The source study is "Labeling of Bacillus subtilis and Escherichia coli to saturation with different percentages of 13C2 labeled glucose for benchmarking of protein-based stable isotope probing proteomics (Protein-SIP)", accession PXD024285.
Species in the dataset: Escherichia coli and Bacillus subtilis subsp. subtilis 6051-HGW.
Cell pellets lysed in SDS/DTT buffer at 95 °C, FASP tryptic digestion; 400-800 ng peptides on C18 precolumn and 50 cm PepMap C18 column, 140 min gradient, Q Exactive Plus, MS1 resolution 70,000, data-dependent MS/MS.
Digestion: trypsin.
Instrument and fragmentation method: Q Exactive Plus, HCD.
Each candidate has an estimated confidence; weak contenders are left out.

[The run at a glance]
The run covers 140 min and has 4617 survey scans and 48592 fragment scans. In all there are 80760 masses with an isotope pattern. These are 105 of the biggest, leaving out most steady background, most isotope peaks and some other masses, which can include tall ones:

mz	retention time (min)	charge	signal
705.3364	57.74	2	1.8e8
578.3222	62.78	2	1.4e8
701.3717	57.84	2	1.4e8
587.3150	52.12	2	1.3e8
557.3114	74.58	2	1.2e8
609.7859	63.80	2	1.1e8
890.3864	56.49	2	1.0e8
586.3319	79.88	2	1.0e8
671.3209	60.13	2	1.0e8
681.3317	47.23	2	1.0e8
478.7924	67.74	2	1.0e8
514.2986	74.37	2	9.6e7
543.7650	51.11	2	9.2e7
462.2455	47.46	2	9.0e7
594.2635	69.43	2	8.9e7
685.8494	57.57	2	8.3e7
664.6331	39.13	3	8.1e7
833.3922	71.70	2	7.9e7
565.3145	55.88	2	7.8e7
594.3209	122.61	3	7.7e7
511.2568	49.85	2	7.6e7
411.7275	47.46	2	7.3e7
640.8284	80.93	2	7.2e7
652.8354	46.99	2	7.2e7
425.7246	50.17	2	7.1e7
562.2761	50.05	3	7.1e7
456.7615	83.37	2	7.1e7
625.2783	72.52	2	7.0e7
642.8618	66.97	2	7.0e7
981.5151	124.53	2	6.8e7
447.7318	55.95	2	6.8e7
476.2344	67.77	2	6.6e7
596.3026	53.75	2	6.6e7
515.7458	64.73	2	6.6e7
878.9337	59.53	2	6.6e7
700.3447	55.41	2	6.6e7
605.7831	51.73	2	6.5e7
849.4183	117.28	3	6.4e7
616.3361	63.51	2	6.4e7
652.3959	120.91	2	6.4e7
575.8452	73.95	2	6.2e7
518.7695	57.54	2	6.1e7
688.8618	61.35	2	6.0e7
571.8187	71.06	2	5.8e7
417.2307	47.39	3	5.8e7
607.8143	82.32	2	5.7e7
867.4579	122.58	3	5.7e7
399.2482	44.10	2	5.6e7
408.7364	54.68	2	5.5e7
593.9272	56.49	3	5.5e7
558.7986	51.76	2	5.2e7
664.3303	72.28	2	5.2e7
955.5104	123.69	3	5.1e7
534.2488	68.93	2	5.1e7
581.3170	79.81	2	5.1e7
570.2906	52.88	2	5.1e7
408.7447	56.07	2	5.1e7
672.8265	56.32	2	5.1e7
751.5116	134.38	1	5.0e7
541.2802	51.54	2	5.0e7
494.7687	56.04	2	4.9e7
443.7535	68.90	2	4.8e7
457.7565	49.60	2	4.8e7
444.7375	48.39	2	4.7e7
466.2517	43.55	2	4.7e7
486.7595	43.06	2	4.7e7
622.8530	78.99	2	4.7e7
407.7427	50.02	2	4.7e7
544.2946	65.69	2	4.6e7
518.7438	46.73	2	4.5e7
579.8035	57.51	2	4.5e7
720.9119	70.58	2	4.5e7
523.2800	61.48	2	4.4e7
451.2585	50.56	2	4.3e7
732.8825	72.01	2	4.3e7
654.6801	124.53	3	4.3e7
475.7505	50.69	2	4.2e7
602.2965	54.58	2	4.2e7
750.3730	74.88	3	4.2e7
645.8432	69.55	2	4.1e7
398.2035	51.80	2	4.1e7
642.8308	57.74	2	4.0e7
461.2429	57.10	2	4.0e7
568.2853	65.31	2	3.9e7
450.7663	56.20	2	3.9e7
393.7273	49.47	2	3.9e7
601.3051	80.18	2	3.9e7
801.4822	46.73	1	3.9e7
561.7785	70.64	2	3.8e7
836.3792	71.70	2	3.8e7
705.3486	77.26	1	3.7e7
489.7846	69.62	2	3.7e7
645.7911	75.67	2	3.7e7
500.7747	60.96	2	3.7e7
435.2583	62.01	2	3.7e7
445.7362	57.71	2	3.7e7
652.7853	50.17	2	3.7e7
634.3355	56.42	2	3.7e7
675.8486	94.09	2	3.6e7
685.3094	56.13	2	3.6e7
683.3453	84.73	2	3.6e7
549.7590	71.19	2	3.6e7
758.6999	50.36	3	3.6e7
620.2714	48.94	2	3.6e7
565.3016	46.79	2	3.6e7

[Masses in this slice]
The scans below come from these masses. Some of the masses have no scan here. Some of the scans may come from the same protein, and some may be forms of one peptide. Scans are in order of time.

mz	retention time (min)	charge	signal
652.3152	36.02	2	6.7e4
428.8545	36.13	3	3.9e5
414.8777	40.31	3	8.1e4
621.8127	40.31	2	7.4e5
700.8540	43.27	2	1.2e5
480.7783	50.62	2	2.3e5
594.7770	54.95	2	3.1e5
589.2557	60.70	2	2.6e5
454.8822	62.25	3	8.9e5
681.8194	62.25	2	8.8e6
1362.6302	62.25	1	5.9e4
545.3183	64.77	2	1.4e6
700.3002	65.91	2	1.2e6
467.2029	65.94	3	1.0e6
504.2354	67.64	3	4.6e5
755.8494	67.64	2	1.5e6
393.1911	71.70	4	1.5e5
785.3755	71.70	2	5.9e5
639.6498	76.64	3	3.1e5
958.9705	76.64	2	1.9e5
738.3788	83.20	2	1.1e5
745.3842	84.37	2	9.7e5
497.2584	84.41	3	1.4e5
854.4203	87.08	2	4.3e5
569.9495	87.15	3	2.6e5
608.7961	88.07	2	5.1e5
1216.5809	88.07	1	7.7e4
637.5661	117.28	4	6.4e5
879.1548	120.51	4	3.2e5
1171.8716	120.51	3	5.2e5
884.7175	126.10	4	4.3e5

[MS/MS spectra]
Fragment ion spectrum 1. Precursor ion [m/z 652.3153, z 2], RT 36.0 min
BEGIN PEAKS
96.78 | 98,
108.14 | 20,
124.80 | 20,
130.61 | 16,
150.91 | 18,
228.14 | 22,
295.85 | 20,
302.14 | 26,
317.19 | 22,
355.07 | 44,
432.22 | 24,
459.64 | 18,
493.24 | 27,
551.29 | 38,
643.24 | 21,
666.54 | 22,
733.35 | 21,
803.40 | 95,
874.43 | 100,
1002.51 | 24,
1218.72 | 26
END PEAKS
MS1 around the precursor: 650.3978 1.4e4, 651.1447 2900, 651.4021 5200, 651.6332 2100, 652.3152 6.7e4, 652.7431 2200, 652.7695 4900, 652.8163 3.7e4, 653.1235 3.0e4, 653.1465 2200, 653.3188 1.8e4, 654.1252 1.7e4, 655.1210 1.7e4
Best match: SDVQAAK[+57.0215]DDAAR
Confidence in the match: likely, 65%
Alternatives: SDVQAAKD[+57.0215]DAAR [unlikely, 5%]
These differ only in where the modification sits.
Source protein: Major outer membrane lipoprotein Lpp (lpp, P69778), if the peptide is right
Fragment assignments (top candidate): 228.14 VQ internal; 302.14 b3; 317.19 y3; 432.22 y4; 493.24 y9-NH3(2+); 551.29 y10(2+); 803.40 y7; 874.43 y8; 1002.51 y9

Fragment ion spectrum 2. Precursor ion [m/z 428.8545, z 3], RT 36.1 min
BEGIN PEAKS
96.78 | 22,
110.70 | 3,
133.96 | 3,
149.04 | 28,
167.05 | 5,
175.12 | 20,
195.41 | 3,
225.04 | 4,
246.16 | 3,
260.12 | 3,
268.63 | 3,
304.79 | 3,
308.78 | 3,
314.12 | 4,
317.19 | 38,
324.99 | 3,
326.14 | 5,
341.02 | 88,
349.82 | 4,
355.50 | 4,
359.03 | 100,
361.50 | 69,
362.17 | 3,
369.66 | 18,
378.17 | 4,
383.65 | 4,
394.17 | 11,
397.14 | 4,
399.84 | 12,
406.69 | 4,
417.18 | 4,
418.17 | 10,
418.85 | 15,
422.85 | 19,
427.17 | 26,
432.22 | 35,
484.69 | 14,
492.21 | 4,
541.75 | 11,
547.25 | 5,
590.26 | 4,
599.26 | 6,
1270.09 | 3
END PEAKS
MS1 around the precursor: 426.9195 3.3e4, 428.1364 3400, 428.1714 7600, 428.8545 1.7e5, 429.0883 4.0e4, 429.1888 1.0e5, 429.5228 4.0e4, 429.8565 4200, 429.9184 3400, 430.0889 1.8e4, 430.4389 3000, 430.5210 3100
Best match: not identified

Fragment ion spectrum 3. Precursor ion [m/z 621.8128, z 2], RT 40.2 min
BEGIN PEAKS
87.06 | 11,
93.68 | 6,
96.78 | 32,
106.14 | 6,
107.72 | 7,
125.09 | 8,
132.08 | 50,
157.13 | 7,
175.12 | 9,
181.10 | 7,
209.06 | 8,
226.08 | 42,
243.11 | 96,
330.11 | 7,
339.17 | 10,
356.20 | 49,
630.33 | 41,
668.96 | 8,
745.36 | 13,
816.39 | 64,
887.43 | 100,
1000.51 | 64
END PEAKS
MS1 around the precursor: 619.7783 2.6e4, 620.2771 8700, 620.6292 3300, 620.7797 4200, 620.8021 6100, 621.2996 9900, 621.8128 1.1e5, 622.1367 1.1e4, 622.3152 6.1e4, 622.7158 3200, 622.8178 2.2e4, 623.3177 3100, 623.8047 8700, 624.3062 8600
Best match: NQLAADQAQQR
Confidence in the match: confident, 99%
Source protein: Protein TraF (traF, P14497)
Fragment assignments: 87.06 a1; 175.12 y1; 226.08 b2-NH3; 243.11 b2; 339.17 b3-NH3; 356.20 b3; 630.33 y5; 745.36 y6; 816.39 y7; 887.43 y8; 1000.51 y9

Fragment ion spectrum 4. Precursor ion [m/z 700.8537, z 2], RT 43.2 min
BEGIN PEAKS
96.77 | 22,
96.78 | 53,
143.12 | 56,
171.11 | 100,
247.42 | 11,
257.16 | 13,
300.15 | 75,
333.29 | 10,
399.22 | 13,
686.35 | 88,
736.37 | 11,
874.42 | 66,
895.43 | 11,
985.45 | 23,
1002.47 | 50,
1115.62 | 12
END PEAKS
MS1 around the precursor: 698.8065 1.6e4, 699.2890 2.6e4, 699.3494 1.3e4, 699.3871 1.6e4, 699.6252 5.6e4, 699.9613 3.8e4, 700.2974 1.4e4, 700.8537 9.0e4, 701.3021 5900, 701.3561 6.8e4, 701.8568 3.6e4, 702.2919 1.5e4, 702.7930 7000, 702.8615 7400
Best match: ADIVIAPDM[+15.9949]HFR
Confidence in the match: possible, 60%
Source protein: HTH-type transcriptional regulator YhaJ (yhaJ, P67661), if the peptide is right
Fragment assignments: 300.15 b3; 399.22 b4; 985.45 y8-NH3; 1002.47 y8

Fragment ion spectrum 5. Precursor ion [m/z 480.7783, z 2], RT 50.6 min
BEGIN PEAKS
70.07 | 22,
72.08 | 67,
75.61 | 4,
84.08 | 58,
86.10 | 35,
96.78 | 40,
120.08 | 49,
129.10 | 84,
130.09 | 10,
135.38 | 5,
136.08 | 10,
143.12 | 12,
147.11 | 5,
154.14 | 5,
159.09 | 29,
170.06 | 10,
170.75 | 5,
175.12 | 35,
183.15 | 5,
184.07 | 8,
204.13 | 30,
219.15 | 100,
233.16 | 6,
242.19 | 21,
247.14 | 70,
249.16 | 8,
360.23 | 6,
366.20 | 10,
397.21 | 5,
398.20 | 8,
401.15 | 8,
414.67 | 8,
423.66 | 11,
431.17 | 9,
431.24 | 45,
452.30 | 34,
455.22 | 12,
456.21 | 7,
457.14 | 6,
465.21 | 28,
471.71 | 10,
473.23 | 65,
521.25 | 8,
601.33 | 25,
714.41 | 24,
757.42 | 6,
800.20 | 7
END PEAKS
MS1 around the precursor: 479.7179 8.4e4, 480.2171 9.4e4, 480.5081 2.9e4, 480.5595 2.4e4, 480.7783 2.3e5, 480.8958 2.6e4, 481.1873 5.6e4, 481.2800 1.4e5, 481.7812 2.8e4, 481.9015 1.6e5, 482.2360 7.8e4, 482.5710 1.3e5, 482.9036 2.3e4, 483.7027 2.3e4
Best match: no reliable match

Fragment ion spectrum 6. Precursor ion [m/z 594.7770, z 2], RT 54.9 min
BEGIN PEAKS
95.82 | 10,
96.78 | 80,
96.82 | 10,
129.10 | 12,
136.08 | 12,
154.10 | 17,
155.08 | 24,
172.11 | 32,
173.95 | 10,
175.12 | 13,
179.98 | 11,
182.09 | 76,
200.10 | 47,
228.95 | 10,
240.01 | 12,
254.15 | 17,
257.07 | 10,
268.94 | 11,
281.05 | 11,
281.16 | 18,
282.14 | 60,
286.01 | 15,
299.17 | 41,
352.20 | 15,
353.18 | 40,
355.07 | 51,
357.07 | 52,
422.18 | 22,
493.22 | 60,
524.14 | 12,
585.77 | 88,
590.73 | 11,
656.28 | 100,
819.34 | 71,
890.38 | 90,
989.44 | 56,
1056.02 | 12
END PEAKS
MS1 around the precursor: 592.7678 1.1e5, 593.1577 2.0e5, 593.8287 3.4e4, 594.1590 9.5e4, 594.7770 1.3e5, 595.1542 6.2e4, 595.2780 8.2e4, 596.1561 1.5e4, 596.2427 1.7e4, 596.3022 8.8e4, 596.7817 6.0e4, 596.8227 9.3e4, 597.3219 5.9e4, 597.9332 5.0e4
Best match: QAVAYYASC[+57.0215]R
Confidence in the match: confident, 99%
Source protein: Esterase YqiA (yqiA, P0A8Z9)
Fragment assignments: 136.08 imm(Y); 172.11 a2; 175.12 y1; 182.09 b2-H2O; 200.10 b2; 281.16 b3-H2O; 282.14 b3-NH3; 299.17 b3; 352.20 b4-H2O; 353.18 b4-NH3; 422.18 y3; 493.22 y4; 585.77 precursor-H2O(2+); 656.28 y5; 819.34 y6; 890.38 y7; 989.44 y8

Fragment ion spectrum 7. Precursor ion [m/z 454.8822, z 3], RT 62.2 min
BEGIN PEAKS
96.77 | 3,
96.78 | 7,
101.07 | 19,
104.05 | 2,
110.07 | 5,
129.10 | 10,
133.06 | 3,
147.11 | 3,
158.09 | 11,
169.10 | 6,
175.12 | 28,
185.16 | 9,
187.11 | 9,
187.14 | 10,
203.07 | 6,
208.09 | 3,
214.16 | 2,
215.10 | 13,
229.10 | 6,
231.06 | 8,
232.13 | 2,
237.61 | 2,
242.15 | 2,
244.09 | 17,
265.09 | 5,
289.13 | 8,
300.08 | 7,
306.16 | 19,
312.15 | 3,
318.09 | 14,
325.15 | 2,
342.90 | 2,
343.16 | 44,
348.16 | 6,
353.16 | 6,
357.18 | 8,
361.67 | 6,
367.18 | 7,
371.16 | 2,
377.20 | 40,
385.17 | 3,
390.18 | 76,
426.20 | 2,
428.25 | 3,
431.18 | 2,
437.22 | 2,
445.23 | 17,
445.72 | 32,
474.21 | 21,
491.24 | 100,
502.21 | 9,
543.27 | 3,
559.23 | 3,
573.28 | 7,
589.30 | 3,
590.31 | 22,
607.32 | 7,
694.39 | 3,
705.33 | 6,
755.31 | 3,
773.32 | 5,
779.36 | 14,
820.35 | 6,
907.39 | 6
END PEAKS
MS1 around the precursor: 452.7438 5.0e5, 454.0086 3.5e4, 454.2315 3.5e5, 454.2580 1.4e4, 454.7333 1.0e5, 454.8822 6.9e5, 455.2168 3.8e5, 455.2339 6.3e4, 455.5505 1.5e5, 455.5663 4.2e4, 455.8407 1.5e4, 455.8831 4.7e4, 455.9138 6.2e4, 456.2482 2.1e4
Best match: VDQLSN[+0.9840]DVNAMR
Confidence in the match: confident, 99%
Source protein: Major outer membrane lipoprotein Lpp (lpp, P69778)
Fragment assignments: 101.07 imm(Q); 104.05 imm(M); 158.09 y1-NH3; 175.12 y1; 187.11 a2; 203.07 SN[+0.9840] internal; 214.16 QL-CO internal; 215.10 b2; 231.06 N[+0.9840]D internal; 237.61 y4-NH3(2+); 242.15 QL internal; 244.09 DQ internal; 289.13 y2-NH3; 300.08 SN[+0.9840]D-H2O internal; 306.16 y2; 318.09 SN[+0.9840]D internal; 325.15 b3-H2O; 343.16 b3; 357.18 DQL internal; 377.20 y3; 431.18 LSN[+0.9840]D internal; 474.21 y4-NH3; 491.24 y4; 543.27 b5; 573.28 y5-NH3; 590.31 y5; 705.33 y6; 755.31 b7-H2O; 773.32 b7; 820.35 y7; 907.39 y8

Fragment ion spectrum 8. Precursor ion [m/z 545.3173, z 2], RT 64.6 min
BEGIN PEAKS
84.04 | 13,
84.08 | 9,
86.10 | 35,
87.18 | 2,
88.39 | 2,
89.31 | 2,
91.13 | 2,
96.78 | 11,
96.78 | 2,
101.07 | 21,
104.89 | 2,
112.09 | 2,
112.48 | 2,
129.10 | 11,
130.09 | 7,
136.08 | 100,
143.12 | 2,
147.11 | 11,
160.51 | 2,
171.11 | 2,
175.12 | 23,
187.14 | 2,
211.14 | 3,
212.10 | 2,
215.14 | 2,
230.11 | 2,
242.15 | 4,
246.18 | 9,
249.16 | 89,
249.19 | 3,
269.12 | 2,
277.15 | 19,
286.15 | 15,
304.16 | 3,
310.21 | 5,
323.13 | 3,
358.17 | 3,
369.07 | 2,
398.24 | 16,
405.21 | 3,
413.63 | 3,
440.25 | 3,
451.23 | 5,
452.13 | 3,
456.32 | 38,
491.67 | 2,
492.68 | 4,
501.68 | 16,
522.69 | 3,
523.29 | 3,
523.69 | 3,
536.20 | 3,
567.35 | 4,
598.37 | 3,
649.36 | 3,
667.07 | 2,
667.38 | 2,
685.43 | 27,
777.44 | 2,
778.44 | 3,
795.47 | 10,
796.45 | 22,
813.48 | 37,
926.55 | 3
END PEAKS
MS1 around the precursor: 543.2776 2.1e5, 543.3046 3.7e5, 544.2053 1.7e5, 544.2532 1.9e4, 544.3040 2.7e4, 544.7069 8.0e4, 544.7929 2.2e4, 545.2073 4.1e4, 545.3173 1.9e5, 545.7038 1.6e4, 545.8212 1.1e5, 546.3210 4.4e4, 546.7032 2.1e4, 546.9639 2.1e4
Best match: YLQTQPLVK
Confidence in the match: confident, 99%
Source protein: Cystathionine gamma-synthase (metB, P00935)
Fragment assignments: 84.04 imm(Q-NH3); 84.08 imm(K-NH3); 86.10 imm(L/I); 101.07 imm(Q); 129.10 y1-H2O; 130.09 y1-NH3; 136.08 imm(Y); 147.11 y1; 211.14 PL internal; 212.10 QT-H2O internal; 230.11 QT internal; 242.15 LQ internal; 246.18 y2; 249.16 a2; 277.15 b2; 310.21 PLV internal; 358.17 QTQ internal; 398.24 y7-H2O(2+); 405.21 b3; 440.25 TQPL internal; 456.32 y4; 567.35 y5-NH3; 685.43 y6; 795.47 y7-H2O; 796.45 y7-NH3; 813.48 y7; 926.55 y8

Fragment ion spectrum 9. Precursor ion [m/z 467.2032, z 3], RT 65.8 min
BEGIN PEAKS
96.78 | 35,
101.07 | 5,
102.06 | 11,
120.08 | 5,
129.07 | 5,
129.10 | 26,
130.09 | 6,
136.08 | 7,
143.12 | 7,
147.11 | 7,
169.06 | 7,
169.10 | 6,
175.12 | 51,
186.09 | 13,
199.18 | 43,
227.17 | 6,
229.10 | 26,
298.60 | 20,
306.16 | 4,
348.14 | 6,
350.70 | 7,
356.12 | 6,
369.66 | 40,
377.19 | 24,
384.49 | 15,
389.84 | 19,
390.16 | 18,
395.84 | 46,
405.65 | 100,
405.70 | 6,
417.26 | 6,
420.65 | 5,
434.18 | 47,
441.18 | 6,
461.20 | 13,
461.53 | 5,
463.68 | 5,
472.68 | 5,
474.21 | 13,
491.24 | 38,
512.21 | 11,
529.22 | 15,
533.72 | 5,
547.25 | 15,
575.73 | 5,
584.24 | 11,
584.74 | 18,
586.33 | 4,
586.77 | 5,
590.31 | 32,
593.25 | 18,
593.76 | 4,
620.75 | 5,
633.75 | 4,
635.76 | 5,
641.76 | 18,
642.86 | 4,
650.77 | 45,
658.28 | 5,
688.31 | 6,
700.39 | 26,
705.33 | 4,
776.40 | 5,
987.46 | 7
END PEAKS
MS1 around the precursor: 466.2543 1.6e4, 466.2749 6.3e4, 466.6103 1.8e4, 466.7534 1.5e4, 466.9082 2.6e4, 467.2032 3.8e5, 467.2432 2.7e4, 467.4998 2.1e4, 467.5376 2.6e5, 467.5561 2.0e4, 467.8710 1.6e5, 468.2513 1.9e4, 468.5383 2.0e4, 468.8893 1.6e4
Compared with scan 7, this peptide measures about 36.96 Da heavier. Shared peaks include scan 7's y1, y2, y3, y4 and y5.
Best match: VDQLSNDVNAMR with a calcium ion in place of two protons (+37.947 Da) (unlocalised)
Confidence in the match: probable, 90%
Source protein: Major outer membrane lipoprotein Lpp (lpp, P69778)
Fragment assignments: 101.07 imm(Q); 175.12 y1; 306.16 y2; 377.19 y3; 395.84 y10(3+); 420.65 y7-NH3(2+); 434.18 y11(3+); 461.20 precursor-H2O(3+); 461.53 precursor-NH3(3+); 463.68 y8-H2O(2+); 472.68 y8(2+); 474.21 y4-NH3; 491.24 y4; 529.22 y9(2+); 584.24 y10-H2O(2+); 584.74 y10-NH3(2+); 590.31 y5; 593.25 y10(2+); 641.76 y11-H2O(2+); 650.77 y11(2+)

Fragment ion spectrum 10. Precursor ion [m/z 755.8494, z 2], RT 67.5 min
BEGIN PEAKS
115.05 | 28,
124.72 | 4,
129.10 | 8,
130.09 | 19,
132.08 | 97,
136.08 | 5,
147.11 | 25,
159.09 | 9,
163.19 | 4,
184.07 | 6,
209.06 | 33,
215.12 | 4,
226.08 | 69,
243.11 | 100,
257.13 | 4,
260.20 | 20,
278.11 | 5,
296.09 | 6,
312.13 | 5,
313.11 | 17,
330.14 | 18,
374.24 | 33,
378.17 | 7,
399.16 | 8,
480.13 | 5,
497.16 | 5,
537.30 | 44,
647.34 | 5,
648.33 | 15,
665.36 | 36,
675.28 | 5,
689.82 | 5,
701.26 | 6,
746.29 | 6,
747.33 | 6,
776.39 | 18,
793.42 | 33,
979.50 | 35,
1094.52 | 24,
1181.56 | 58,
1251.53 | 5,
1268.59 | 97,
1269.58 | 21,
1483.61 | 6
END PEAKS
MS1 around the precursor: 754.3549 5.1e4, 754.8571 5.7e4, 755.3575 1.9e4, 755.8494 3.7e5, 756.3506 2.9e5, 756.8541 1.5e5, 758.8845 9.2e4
Best match: NQSSDWQQYNIK
Confidence in the match: confident, 99%
Source protein: Outer-membrane lipoprotein carrier protein (lolA, P61318)
Fragment assignments: 129.10 y1-H2O; 130.09 y1-NH3; 136.08 imm(Y); 147.11 y1; 159.09 imm(W); 215.12 a2; 226.08 b2-NH3; 243.11 b2; 257.13 QQ internal; 260.20 y2; 278.11 YN internal; 312.13 b3-H2O; 313.11 b3-NH3; 330.14 b3; 374.24 y3; 399.16 b4-H2O; 537.30 y4; 648.33 y5-NH3; 665.36 y5; 689.82 y11-H2O(2+); 701.26 b6-NH3; 747.33 precursor-NH3(2+); 776.39 y6-NH3; 793.42 y6; 979.50 y7; 1094.52 y8; 1181.56 y9; 1268.59 y10

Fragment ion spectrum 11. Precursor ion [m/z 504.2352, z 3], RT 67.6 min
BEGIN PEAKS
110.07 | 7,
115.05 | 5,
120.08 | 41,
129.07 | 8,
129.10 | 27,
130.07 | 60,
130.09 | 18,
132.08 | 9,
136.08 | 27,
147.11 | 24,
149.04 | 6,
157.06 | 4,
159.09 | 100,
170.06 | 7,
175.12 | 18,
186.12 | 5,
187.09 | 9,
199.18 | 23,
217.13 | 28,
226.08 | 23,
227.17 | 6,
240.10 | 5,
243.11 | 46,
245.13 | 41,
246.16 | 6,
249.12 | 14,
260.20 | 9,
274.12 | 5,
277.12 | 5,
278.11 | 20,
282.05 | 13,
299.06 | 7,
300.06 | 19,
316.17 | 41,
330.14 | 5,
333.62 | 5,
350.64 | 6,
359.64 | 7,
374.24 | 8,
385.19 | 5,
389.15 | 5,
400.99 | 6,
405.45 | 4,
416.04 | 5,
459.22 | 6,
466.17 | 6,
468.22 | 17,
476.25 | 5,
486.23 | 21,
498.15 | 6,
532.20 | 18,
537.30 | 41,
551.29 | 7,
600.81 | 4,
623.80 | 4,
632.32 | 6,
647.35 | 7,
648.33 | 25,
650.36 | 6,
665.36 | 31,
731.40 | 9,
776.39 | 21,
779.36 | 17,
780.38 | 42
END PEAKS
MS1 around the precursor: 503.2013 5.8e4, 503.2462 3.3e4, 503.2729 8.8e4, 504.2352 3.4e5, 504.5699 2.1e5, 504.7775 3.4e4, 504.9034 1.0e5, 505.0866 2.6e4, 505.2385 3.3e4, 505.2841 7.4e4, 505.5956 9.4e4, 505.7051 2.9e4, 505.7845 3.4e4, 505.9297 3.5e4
The same neutral mass as scan 10, at another charge and at about the same time. Recurring here: that scan's b2, b3, y1, y2, y3, y4 and y5.
Best match: NQSSDWQQYNIK
Confidence in the match: confident, 99%
Source protein: Outer-membrane lipoprotein carrier protein (lolA, P61318)
Fragment assignments: 129.10 y1-H2O; 130.09 y1-NH3; 136.08 imm(Y); 147.11 y1; 159.09 imm(W); 226.08 b2-NH3; 243.11 b2; 260.20 y2; 330.14 b3; 374.24 y3; 389.15 SDW internal; 532.20 b5; 537.30 y4; 648.33 y5-NH3; 665.36 y5; 776.39 y6-NH3

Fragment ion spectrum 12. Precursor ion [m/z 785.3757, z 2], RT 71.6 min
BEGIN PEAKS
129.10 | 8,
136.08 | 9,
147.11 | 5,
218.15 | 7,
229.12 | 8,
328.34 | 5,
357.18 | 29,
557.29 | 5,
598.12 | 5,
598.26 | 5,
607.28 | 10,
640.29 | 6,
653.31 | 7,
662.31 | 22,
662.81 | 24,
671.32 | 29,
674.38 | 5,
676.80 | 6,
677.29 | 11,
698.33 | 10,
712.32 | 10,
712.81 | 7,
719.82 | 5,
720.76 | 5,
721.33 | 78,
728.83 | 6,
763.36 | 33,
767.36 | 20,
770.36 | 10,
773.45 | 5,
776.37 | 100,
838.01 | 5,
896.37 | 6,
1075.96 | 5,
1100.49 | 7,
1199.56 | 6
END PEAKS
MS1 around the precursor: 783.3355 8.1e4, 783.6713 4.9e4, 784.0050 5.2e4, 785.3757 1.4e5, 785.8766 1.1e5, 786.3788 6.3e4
Best match: IDQLSSDVQTLNAK with a calcium ion in place of two protons (+37.947 Da) (unlocalised)
Confidence in the match: probable, 90%
Source protein: Major outer membrane lipoprotein Lpp (lpp, P69778)
Fragment assignments: 129.10 y1-H2O; 147.11 y1; 218.15 y2; 229.12 b2; 357.18 b3; 557.29 b5; 662.31 y12-H2O(2+); 662.81 y12-NH3(2+); 671.32 y12(2+); 674.38 y6; 719.82 y13-H2O(2+); 728.83 y13(2+); 773.45 y7; 776.37 precursor-H2O(2+); 896.37 b8; 1100.49 y10

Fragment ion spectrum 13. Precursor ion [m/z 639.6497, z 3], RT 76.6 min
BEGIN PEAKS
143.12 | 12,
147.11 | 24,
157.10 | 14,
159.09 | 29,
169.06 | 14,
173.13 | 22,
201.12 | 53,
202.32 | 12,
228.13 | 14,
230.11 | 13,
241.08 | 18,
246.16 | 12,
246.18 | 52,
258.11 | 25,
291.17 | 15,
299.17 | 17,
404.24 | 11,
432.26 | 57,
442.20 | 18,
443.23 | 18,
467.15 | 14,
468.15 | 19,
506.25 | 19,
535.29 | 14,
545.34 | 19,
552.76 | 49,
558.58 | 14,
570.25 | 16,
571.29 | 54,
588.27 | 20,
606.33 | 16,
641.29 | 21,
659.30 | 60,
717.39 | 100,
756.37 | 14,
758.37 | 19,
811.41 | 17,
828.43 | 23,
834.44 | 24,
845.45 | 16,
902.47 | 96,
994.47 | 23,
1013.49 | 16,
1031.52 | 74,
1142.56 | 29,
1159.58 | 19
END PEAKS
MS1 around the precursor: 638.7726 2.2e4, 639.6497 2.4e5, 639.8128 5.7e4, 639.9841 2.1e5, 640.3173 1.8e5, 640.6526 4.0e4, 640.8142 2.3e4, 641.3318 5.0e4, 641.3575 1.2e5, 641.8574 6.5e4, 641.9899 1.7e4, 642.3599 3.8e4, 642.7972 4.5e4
Best match: VTDGSGAAVQEGQGDLWVK
Confidence in the match: confident, 99%
Source protein: Outer-membrane lipoprotein carrier protein (lolA, P61318)
Fragment assignments: 147.11 y1; 159.09 imm(W); 173.13 a2; 201.12 b2; 228.13 VQ internal; 230.11 QE-CO internal; 246.18 y2; 258.11 QE internal; 299.17 AVQ internal; 432.26 y3; 443.23 y8-NH3(2+); 545.34 y4; 570.25 b7-H2O; 571.29 y10-H2O(2+); 588.27 b7; 641.29 b8-H2O; 659.30 b8; 717.39 y6; 758.37 b9; 828.43 y7-NH3; 845.45 y7; 902.47 y8; 1013.49 y9-H2O; 1031.52 y9; 1142.56 y10-NH3; 1159.58 y10
Probable co-eluting peptide: GVQC[+57.0215]DLAMIGSK/2 at m/z 639.81, with 157.10 b2; 291.17 y3; 535.29 y5; 606.33 y6; 834.44 y8; 994.47 y9

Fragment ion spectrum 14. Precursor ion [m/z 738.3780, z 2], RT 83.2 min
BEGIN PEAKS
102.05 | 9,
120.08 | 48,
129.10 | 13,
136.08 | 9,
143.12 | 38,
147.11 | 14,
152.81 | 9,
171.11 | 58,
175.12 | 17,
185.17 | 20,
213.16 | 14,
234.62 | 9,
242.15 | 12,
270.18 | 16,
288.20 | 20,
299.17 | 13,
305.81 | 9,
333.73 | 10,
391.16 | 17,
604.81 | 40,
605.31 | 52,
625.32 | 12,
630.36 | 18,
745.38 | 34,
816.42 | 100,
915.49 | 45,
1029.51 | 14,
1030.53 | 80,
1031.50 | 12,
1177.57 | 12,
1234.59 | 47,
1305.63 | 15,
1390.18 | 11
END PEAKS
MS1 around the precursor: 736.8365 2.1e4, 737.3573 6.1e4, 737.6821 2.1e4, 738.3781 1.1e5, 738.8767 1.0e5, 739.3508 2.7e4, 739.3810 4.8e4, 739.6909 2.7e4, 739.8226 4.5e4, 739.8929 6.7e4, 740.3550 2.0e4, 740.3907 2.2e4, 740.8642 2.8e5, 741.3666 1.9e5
Best match: VAAGFDVADNEIVR
Confidence in the match: confident, 99%
Source protein: UPF0178 protein YaiI (yaiI, P0A8D5)
Fragment assignments: 102.05 imm(E); 120.08 imm(F); 143.12 a2; 171.11 b2; 175.12 y1; 185.17 IV-CO internal; 213.16 IV internal; 242.15 b3; 299.17 b4; 391.16 AGFD internal; 630.36 y5; 745.38 y6; 816.42 y7; 915.49 y8; 1030.53 y9; 1177.57 y10; 1234.59 y11; 1305.63 y12

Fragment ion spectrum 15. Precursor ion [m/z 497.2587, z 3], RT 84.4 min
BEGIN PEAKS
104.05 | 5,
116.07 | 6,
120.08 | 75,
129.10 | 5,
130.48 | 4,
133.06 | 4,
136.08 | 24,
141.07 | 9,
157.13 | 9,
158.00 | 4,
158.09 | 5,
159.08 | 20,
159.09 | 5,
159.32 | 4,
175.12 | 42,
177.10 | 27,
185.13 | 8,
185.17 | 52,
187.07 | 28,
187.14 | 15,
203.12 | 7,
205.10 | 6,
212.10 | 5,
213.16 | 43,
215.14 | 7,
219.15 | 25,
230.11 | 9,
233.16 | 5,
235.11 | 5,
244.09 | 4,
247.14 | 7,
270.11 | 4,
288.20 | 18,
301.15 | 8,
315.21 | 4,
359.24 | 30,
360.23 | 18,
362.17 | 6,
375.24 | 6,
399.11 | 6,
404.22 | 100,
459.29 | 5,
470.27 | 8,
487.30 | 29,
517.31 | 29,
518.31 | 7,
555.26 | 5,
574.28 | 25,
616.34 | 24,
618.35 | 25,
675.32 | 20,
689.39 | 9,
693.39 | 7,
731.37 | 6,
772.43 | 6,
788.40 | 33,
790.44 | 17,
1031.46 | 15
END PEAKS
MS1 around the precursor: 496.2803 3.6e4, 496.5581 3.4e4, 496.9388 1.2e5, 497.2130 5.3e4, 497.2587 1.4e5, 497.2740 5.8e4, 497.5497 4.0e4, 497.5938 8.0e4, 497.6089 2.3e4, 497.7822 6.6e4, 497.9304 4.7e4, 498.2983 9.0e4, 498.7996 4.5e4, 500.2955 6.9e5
Best match: VLFVDQGDEQALR
Confidence in the match: confident, 99%
Source protein: Cystathionine gamma-synthase (metB, P00935)
Fragment assignments: 120.08 imm(F); 157.13 AL-CO internal; 158.09 y1-NH3; 175.12 y1; 185.13 AL internal; 185.17 a2; 213.16 b2; 219.15 FV-CO internal; 244.09 DQ internal; 247.14 FV internal; 288.20 y2; 359.24 y3; 360.23 b3; 362.17 FVD internal; 459.29 b4; 470.27 y4-NH3; 487.30 y4; 616.34 y5; 731.37 y6; 788.40 y7; 1031.46 y9
Probable co-eluting peptide: GETQALVTATLGTAR/3 at m/z 496.94, with 187.07 b2; 404.22 y4; 517.31 y5; 618.35 y6; 790.44 y8

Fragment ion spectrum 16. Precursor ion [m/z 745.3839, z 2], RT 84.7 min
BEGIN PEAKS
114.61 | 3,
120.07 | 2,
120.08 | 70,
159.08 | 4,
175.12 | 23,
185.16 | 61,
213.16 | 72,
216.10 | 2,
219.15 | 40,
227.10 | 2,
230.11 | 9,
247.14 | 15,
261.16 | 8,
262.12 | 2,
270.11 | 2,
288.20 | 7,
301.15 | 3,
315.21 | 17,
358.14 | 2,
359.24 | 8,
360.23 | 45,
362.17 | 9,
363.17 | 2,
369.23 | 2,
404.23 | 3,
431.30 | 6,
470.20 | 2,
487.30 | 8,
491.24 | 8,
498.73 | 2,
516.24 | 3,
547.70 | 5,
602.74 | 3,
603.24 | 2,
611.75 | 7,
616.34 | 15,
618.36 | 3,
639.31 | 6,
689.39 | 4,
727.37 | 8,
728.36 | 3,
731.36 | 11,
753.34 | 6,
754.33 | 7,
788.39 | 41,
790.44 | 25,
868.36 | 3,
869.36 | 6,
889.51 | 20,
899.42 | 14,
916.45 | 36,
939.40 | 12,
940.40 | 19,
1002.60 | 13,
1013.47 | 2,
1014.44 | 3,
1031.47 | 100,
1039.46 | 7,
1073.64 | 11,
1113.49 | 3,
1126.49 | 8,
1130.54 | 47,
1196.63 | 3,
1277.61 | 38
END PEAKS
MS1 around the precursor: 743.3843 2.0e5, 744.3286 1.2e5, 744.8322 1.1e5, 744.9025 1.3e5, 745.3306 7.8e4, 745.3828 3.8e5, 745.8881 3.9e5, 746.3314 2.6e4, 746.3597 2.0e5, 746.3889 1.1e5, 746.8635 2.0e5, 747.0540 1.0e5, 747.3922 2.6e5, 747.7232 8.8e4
Same neutral mass as scan 15, at another charge and at about the same time. Recurring here: scan 15's y1, y2, y3, y4, y5, y6, y7 and y9.
Best match: VLFVDQGDEQALR
Confidence in the match: confident, 99%
Source protein: Cystathionine gamma-synthase (metB, P00935)
Fragment assignments: 120.08 imm(F); 175.12 y1; 185.16 a2; 213.16 b2; 219.15 FV-CO internal; 247.14 FV internal; 261.16 LF internal; 288.20 y2; 359.24 y3; 360.23 b3; 362.17 FVD internal; 487.30 y4; 516.24 y9(2+); 616.34 y5; 639.31 y11(2+); 731.36 y6; 788.39 y7; 899.42 y8-NH3; 916.45 y8; 1013.47 y9-H2O; 1014.44 y9-NH3; 1031.47 y9; 1130.54 y10; 1277.61 y11
Probable co-eluting peptide: FGGTSVADFDAMNR/2 at m/z 744.33, with 262.12 b3; 363.17 b4; 491.24 y4; 753.34 y6; 868.36 y7; 939.40 y8

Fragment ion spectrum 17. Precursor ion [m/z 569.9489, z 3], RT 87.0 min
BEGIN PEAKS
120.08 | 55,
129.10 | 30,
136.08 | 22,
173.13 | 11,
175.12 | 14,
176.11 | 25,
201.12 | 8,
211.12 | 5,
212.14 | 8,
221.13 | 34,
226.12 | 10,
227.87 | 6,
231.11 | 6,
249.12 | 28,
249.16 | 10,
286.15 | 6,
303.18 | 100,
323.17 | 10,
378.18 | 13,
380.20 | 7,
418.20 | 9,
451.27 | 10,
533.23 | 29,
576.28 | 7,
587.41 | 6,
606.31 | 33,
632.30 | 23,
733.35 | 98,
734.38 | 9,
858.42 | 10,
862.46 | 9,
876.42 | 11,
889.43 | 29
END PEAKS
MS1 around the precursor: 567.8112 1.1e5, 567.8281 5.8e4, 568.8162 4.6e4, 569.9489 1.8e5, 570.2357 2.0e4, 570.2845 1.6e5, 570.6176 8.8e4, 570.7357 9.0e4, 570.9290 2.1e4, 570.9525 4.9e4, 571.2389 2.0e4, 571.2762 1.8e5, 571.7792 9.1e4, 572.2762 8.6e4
Best match: FTFTPPQGVTVDDQR
Confidence in the match: confident, 99%
Source protein: Outer-membrane lipoprotein carrier protein (lolA, P61318)
Fragment assignments: 120.08 imm(F); 173.13 VT-CO internal; 175.12 y1; 201.12 VT internal; 221.13 a2; 226.12 PQ internal; 231.11 b2-H2O; 249.12 b2; 286.15 y2-NH3; 303.18 y2; 323.17 PPQ internal; 378.18 b3-H2O; 380.20 PPQG internal; 418.20 y3; 533.23 y4; 576.28 b5-H2O; 606.31 y11(2+); 632.30 y5; 733.35 y6; 858.42 b8-H2O; 876.42 b8; 889.43 y8

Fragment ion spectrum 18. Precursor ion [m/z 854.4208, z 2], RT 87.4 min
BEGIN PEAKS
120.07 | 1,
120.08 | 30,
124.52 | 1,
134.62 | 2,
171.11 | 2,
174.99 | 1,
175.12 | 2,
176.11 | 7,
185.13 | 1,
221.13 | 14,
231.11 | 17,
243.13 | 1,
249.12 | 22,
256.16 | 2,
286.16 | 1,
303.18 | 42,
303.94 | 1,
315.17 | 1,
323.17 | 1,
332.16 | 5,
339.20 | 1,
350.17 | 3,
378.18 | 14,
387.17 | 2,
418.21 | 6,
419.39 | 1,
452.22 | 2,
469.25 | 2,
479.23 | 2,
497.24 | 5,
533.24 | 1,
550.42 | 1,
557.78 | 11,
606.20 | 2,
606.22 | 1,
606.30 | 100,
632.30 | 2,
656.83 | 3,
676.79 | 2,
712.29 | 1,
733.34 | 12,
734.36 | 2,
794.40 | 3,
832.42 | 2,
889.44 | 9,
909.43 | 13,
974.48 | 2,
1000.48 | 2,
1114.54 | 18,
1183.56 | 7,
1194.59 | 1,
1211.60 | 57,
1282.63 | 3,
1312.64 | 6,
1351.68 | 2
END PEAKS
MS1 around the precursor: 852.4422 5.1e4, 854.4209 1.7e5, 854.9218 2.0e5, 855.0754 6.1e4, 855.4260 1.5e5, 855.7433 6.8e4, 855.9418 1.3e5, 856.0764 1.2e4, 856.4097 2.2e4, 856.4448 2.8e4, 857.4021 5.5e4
Same neutral mass as scan 17, at another charge and at about the same time. Recurring here: that scan's y1, y2, y3, y4, y5, y6, y8 and y11(2+).
Best match: FTFTPPQGVTVDDQR
Confidence in the match: confident, 99%
Source protein: Outer-membrane lipoprotein carrier protein (lolA, P61318)
Fragment assignments: 120.08 imm(F); 175.12 y1; 221.13 a2; 231.11 b2-H2O; 249.12 b2; 286.16 y2-NH3; 303.18 y2; 323.17 PPQ internal; 332.16 TFT-H2O internal; 350.17 TFT internal; 378.18 b3-H2O; 418.21 y3; 469.25 a4; 479.23 b4-H2O; 497.24 b4; 533.24 y4; 557.78 y10(2+); 606.30 y11(2+); 632.30 y5; 656.83 y12(2+); 733.34 y6; 832.42 y7; 889.44 y8; 1000.48 y9-NH3; 1114.54 y10; 1194.59 y11-NH3; 1211.60 y11; 1312.64 y12

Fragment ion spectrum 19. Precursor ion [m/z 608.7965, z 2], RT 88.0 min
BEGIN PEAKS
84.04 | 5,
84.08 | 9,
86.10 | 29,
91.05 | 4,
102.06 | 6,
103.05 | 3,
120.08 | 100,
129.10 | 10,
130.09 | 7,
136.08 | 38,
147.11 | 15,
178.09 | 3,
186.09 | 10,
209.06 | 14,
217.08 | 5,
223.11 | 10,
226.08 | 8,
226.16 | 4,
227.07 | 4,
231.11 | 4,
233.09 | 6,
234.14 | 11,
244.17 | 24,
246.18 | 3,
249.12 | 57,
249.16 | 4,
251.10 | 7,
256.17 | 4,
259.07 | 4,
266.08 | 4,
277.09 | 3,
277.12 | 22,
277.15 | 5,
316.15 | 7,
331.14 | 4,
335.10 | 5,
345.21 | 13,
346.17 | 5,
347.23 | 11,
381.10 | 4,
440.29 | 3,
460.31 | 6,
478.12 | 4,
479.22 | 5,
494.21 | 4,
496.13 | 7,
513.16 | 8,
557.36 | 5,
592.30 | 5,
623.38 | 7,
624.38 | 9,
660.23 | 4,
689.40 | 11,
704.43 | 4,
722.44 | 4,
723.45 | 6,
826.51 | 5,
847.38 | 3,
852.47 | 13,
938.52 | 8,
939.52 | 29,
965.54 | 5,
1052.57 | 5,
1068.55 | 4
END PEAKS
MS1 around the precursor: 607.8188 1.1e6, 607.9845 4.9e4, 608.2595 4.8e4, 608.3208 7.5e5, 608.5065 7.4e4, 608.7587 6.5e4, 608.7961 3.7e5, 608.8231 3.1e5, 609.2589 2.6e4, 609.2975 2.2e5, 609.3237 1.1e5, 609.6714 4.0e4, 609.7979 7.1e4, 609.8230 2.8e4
Best match: [-17.0265]-QNGDDFVLTPK
Confidence in the match: confident, 99%
Source protein: Outer-membrane lipoprotein carrier protein (lolA, P61318)
Fragment assignments: 84.04 a1; 84.08 imm(K-NH3); 86.10 imm(L/I); 120.08 imm(F); 129.10 y1-H2O; 130.09 y1-NH3; 147.11 y1; 209.06 b2-NH3; 226.08 b2; 226.16 y2-H2O; 244.17 y2; 266.08 b3-NH3; 345.21 y3; 381.10 b4-NH3; 440.29 y4-H2O; 496.13 b5-NH3; 513.16 b5; 557.36 y5; 660.23 b6; 704.43 y6
Probable co-eluting peptide: FESEVYILSK/2 at m/z 607.82, with 234.14 y2; 277.12 b2; 347.23 y3; 460.31 y4; 623.38 y5; 938.52 y8

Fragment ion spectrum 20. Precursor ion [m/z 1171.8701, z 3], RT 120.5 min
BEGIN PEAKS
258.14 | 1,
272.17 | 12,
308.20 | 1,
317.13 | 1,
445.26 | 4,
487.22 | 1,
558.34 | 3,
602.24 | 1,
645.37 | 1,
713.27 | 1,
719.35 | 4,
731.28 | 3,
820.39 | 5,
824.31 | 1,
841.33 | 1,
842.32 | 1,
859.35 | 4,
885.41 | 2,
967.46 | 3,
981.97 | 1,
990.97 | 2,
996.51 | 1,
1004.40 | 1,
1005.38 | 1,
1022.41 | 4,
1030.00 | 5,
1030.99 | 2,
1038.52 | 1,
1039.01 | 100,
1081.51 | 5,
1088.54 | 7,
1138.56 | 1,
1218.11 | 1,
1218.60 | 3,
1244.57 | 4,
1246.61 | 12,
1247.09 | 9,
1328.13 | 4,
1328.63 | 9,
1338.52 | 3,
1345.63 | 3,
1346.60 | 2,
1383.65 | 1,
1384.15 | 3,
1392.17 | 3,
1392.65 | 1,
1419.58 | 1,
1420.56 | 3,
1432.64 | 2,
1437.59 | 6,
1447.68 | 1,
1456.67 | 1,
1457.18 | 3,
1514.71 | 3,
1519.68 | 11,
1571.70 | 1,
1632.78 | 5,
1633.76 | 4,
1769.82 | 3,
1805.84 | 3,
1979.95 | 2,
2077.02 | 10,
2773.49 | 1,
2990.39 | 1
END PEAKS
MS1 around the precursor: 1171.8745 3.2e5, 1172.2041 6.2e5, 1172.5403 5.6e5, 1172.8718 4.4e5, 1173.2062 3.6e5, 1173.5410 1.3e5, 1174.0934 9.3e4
Best match: SGLNDDEQYGC[+57.0215]VVPPIHLSSTYNFTGFNEPR
Confidence in the match: confident, 99%
Source protein: Cystathionine gamma-synthase (metB, P00935)
Fragment assignments: 258.14 b3; 272.17 y2; 308.20 PPI internal; 317.13 GC[+57.0215]V internal; 445.26 PPIH internal; 487.22 b5; 558.34 PPIHL internal; 602.24 b6; 645.37 PPIHLS internal; 713.27 b7-H2O; 719.35 y6; 731.28 b7; 820.39 y7; 841.33 b8-H2O; 842.32 b8-NH3; 859.35 b8; 885.41 y15(2+); 967.46 y8; 981.97 y17-NH3(2+); 1004.40 b9-H2O; 1005.38 b9-NH3; 1022.41 b9; 1030.00 y18-H2O(2+); 1039.01 y18(2+); 1081.51 y9; 1088.54 y19(2+); 1218.11 y21(2+); 1218.60 y21(2+) isotope; 1244.57 y10; 1246.61 y22(2+); 1328.13 y23(2+); 1328.63 y23(2+) isotope; 1338.52 b12; 1345.63 y11; 1383.65 y24-NH3(2+); 1384.15 y24-NH3(2+) isotope; 1392.17 y24(2+); 1419.58 b13-H2O; 1420.56 b13-NH3; 1432.64 y12; 1437.59 b13; 1447.68 y25-H2O(2+); 1456.67 y25(2+); 1457.18 y25(2+) isotope; 1519.68 y13; 1571.70 y27(2+); 1632.78 y14; 1769.82 y15; 1979.95 y17; 2077.02 y18

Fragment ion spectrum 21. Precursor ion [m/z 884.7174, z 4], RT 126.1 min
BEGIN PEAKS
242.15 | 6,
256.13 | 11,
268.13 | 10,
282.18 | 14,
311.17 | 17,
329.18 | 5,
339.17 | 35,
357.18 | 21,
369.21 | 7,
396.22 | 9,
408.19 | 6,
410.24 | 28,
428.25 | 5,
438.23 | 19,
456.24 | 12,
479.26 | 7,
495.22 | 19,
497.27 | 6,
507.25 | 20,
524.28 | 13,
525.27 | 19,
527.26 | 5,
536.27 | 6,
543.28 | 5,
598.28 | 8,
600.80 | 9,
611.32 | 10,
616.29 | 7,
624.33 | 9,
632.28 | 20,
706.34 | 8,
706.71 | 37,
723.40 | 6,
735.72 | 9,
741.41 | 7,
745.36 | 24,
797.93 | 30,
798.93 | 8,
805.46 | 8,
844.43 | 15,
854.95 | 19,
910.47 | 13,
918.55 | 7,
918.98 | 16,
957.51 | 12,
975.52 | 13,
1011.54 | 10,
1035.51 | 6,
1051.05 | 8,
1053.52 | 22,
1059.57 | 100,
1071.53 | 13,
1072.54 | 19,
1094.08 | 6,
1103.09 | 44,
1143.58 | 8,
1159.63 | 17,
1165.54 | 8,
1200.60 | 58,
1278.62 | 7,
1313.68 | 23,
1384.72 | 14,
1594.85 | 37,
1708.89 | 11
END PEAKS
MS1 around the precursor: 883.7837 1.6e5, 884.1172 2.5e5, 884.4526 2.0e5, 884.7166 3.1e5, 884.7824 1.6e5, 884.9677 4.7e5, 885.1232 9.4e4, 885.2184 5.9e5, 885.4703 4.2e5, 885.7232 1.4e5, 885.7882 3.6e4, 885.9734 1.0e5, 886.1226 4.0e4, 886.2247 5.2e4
Best match: EVGAVSVVDNTFLSPALQNPLALGADLVLHSC[+57.0215]TK
Confidence in the match: confident, 99%
Source protein: Cystathionine gamma-synthase (metB, P00935)
Fragment assignments: 242.15 LQ internal; 256.13 SPA internal; 268.13 b3-H2O; 282.18 PAL internal; 329.18 a4; 339.17 b4-H2O; 357.18 b4; 369.21 LSPA internal; 396.22 NPLA internal; 408.19 y3; 410.24 PALQ internal; 428.25 a5; 438.23 b5-H2O; 456.24 b5; 479.26 y8(2+); 495.22 y4; 524.28 PALQN internal; 525.27 b6-H2O; 543.28 b6; 600.80 y11(2+); 624.33 b7-H2O; 632.28 y5; 706.71 y20(3+); 723.40 b8-H2O; 735.72 y21(3+); 741.41 b8; 745.36 y6; 797.93 y15(2+); 844.43 y7; 854.95 y16(2+); 910.47 y17-NH3(2+); 918.98 y17(2+); 957.51 y8; 975.52 y18(2+); 1051.05 y20-NH3(2+); 1053.52 b11-H2O; 1059.57 y20(2+); 1071.53 b11; 1072.54 y9; 1094.08 y21-H2O(2+); 1103.09 y21(2+); 1143.58 y10; 1159.63 y22(2+); 1200.60 y11; 1313.68 y12; 1384.72 y13; 1594.85 y15; 1708.89 y16

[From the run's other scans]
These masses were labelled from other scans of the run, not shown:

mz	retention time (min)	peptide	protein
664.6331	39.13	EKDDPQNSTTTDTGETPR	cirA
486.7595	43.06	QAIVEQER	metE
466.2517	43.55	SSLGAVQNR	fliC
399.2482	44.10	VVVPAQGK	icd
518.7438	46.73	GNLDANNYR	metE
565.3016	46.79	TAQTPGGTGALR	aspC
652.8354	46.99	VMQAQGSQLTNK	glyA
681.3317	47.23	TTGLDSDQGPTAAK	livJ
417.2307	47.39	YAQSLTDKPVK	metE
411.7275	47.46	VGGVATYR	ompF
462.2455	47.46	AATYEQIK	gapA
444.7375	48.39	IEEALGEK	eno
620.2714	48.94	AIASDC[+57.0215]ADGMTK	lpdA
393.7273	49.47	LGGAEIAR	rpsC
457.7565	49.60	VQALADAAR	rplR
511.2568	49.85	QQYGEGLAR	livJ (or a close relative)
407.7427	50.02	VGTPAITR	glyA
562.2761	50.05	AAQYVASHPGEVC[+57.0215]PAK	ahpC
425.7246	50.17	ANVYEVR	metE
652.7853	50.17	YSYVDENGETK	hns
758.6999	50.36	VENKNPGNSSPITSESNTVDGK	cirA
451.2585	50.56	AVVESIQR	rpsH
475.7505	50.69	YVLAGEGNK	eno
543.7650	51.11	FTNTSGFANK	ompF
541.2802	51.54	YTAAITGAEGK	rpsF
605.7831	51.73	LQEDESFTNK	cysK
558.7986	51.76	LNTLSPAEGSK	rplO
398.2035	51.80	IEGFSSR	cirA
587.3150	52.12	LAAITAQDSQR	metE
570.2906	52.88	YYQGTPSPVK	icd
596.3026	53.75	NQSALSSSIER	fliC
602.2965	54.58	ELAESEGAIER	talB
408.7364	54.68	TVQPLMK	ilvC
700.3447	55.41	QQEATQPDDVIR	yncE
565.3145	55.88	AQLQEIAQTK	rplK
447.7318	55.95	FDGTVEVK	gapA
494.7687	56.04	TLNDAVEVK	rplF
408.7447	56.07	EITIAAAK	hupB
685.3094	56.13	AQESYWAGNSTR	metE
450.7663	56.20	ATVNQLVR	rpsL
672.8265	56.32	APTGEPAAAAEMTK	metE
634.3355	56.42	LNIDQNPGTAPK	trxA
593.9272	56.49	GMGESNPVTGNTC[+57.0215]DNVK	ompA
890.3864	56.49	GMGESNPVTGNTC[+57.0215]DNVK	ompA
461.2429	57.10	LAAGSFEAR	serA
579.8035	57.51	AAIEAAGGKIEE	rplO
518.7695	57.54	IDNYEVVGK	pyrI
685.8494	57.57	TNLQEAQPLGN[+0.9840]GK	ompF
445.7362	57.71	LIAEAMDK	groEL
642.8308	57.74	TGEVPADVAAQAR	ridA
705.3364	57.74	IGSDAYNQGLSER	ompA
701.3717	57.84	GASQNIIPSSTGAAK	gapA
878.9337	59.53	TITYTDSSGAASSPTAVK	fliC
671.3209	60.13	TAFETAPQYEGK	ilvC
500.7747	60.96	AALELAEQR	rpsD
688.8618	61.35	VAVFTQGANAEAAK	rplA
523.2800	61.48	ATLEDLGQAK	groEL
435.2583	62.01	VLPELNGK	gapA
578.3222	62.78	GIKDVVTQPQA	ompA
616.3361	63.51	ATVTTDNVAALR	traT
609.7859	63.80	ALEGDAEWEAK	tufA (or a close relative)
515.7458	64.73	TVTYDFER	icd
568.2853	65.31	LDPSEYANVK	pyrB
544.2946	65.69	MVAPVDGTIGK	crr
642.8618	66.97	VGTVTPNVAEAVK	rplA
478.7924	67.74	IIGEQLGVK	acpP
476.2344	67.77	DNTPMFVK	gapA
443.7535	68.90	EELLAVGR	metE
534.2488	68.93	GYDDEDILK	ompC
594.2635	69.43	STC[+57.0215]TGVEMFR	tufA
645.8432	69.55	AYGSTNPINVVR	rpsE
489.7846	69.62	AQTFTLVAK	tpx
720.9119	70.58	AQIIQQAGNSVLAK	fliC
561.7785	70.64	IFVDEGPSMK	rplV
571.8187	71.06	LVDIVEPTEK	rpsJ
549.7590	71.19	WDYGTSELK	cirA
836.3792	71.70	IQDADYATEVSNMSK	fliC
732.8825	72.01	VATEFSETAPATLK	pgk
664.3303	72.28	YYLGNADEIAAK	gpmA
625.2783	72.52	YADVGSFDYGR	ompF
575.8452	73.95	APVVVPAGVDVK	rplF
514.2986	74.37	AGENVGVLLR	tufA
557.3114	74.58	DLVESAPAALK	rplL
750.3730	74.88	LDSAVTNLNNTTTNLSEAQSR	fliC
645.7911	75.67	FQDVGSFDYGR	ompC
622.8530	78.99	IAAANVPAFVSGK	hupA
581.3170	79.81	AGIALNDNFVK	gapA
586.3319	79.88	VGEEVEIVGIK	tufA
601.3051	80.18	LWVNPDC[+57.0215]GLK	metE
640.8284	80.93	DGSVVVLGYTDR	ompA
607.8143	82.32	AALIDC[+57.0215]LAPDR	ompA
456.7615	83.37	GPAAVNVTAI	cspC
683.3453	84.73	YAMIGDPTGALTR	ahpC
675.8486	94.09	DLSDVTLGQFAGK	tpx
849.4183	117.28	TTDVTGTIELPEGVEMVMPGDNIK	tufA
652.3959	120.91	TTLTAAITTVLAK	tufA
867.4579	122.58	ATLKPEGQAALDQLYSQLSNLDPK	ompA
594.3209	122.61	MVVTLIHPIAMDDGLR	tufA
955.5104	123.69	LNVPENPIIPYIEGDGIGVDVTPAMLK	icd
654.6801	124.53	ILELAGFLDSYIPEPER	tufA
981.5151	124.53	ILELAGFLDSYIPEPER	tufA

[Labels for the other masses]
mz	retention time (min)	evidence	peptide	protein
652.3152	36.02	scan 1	SDVQAAK[+57.0215]DDAAR (uncertain)	lpp, if the peptide is right
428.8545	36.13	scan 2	unknown	-
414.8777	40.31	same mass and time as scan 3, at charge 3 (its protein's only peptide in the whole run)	NQLAADQAQQR	traF (rests on one peptide)
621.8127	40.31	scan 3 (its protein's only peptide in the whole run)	NQLAADQAQQR	traF (rests on one peptide)
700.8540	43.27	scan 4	ADIVIAPDM[+15.9949]HFR (uncertain)	yhaJ, if the peptide is right
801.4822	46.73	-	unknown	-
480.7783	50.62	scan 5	unknown	-
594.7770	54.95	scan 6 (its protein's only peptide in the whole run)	QAVAYYASC[+57.0215]R	yqiA (rests on one peptide)
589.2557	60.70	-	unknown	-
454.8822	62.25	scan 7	VDQLSN[+0.9840]DVNAMR	lpp
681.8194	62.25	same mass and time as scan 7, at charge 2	VDQLSN[+0.9840]DVNAMR	lpp
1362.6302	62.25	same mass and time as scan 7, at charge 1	VDQLSN[+0.9840]DVNAMR	lpp
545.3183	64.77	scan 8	YLQTQPLVK	metB
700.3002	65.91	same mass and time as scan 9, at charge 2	VDQLSNDVNAMR plus a calcium ion in place of two protons (+37.947 Da), site not determined	lpp
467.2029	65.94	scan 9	VDQLSNDVNAMR and a calcium ion in place of two protons (+37.947 Da), position not fixed by the fragments	lpp
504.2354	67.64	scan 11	NQSSDWQQYNIK	lolA
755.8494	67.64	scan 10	NQSSDWQQYNIK	lolA
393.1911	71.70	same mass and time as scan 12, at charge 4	IDQLSSDVQTLNAK with a calcium ion in place of two protons (+37.947 Da) (unlocalised)	lpp
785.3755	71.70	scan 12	IDQLSSDVQTLNAK, carrying a calcium ion in place of two protons (+37.947 Da) at an undetermined site	lpp
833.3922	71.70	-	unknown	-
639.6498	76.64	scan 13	VTDGSGAAVQEGQGDLWVK	lolA
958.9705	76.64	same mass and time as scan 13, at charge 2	VTDGSGAAVQEGQGDLWVK	lolA
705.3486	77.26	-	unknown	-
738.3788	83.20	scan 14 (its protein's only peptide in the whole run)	VAAGFDVADNEIVR	yaiI (rests on one peptide)
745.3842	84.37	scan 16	VLFVDQGDEQALR	metB
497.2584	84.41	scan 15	VLFVDQGDEQALR	metB
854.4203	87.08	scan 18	FTFTPPQGVTVDDQR	lolA
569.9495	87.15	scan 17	FTFTPPQGVTVDDQR	lolA
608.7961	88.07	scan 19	[-17.0265]-QNGDDFVLTPK	lolA
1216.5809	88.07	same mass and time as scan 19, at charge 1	[-17.0265]-QNGDDFVLTPK	lolA
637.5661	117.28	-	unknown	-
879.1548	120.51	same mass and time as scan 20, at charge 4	SGLNDDEQYGC[+57.0215]VVPPIHLSSTYNFTGFNEPR	metB
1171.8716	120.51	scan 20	SGLNDDEQYGC[+57.0215]VVPPIHLSSTYNFTGFNEPR	metB
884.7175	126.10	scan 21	EVGAVSVVDNTFLSPALQNPLALGADLVLHSC[+57.0215]TK	metB
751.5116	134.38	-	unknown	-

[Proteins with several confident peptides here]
- Scans 7, 9 and 12: 2 peptides of Major outer membrane lipoprotein Lpp (lpp, P69778). These scans cover residues 27-52 of its 78 residues. Scan 1 may belong here too.
- Scans 8, 15, 16, 20 and 21: 4 peptides of Cystathionine gamma-synthase (metB, P00935). These scans cover residues 12-42, 119-131, 165-198 and 265-273 of its 386 residues.
- Scans 10, 11, 13, 17, 18 and 19: 4 peptides of Outer-membrane lipoprotein carrier protein (lolA, P61318). These scans cover residues 45-63, 117-139 and 188-202 of its 203 residues.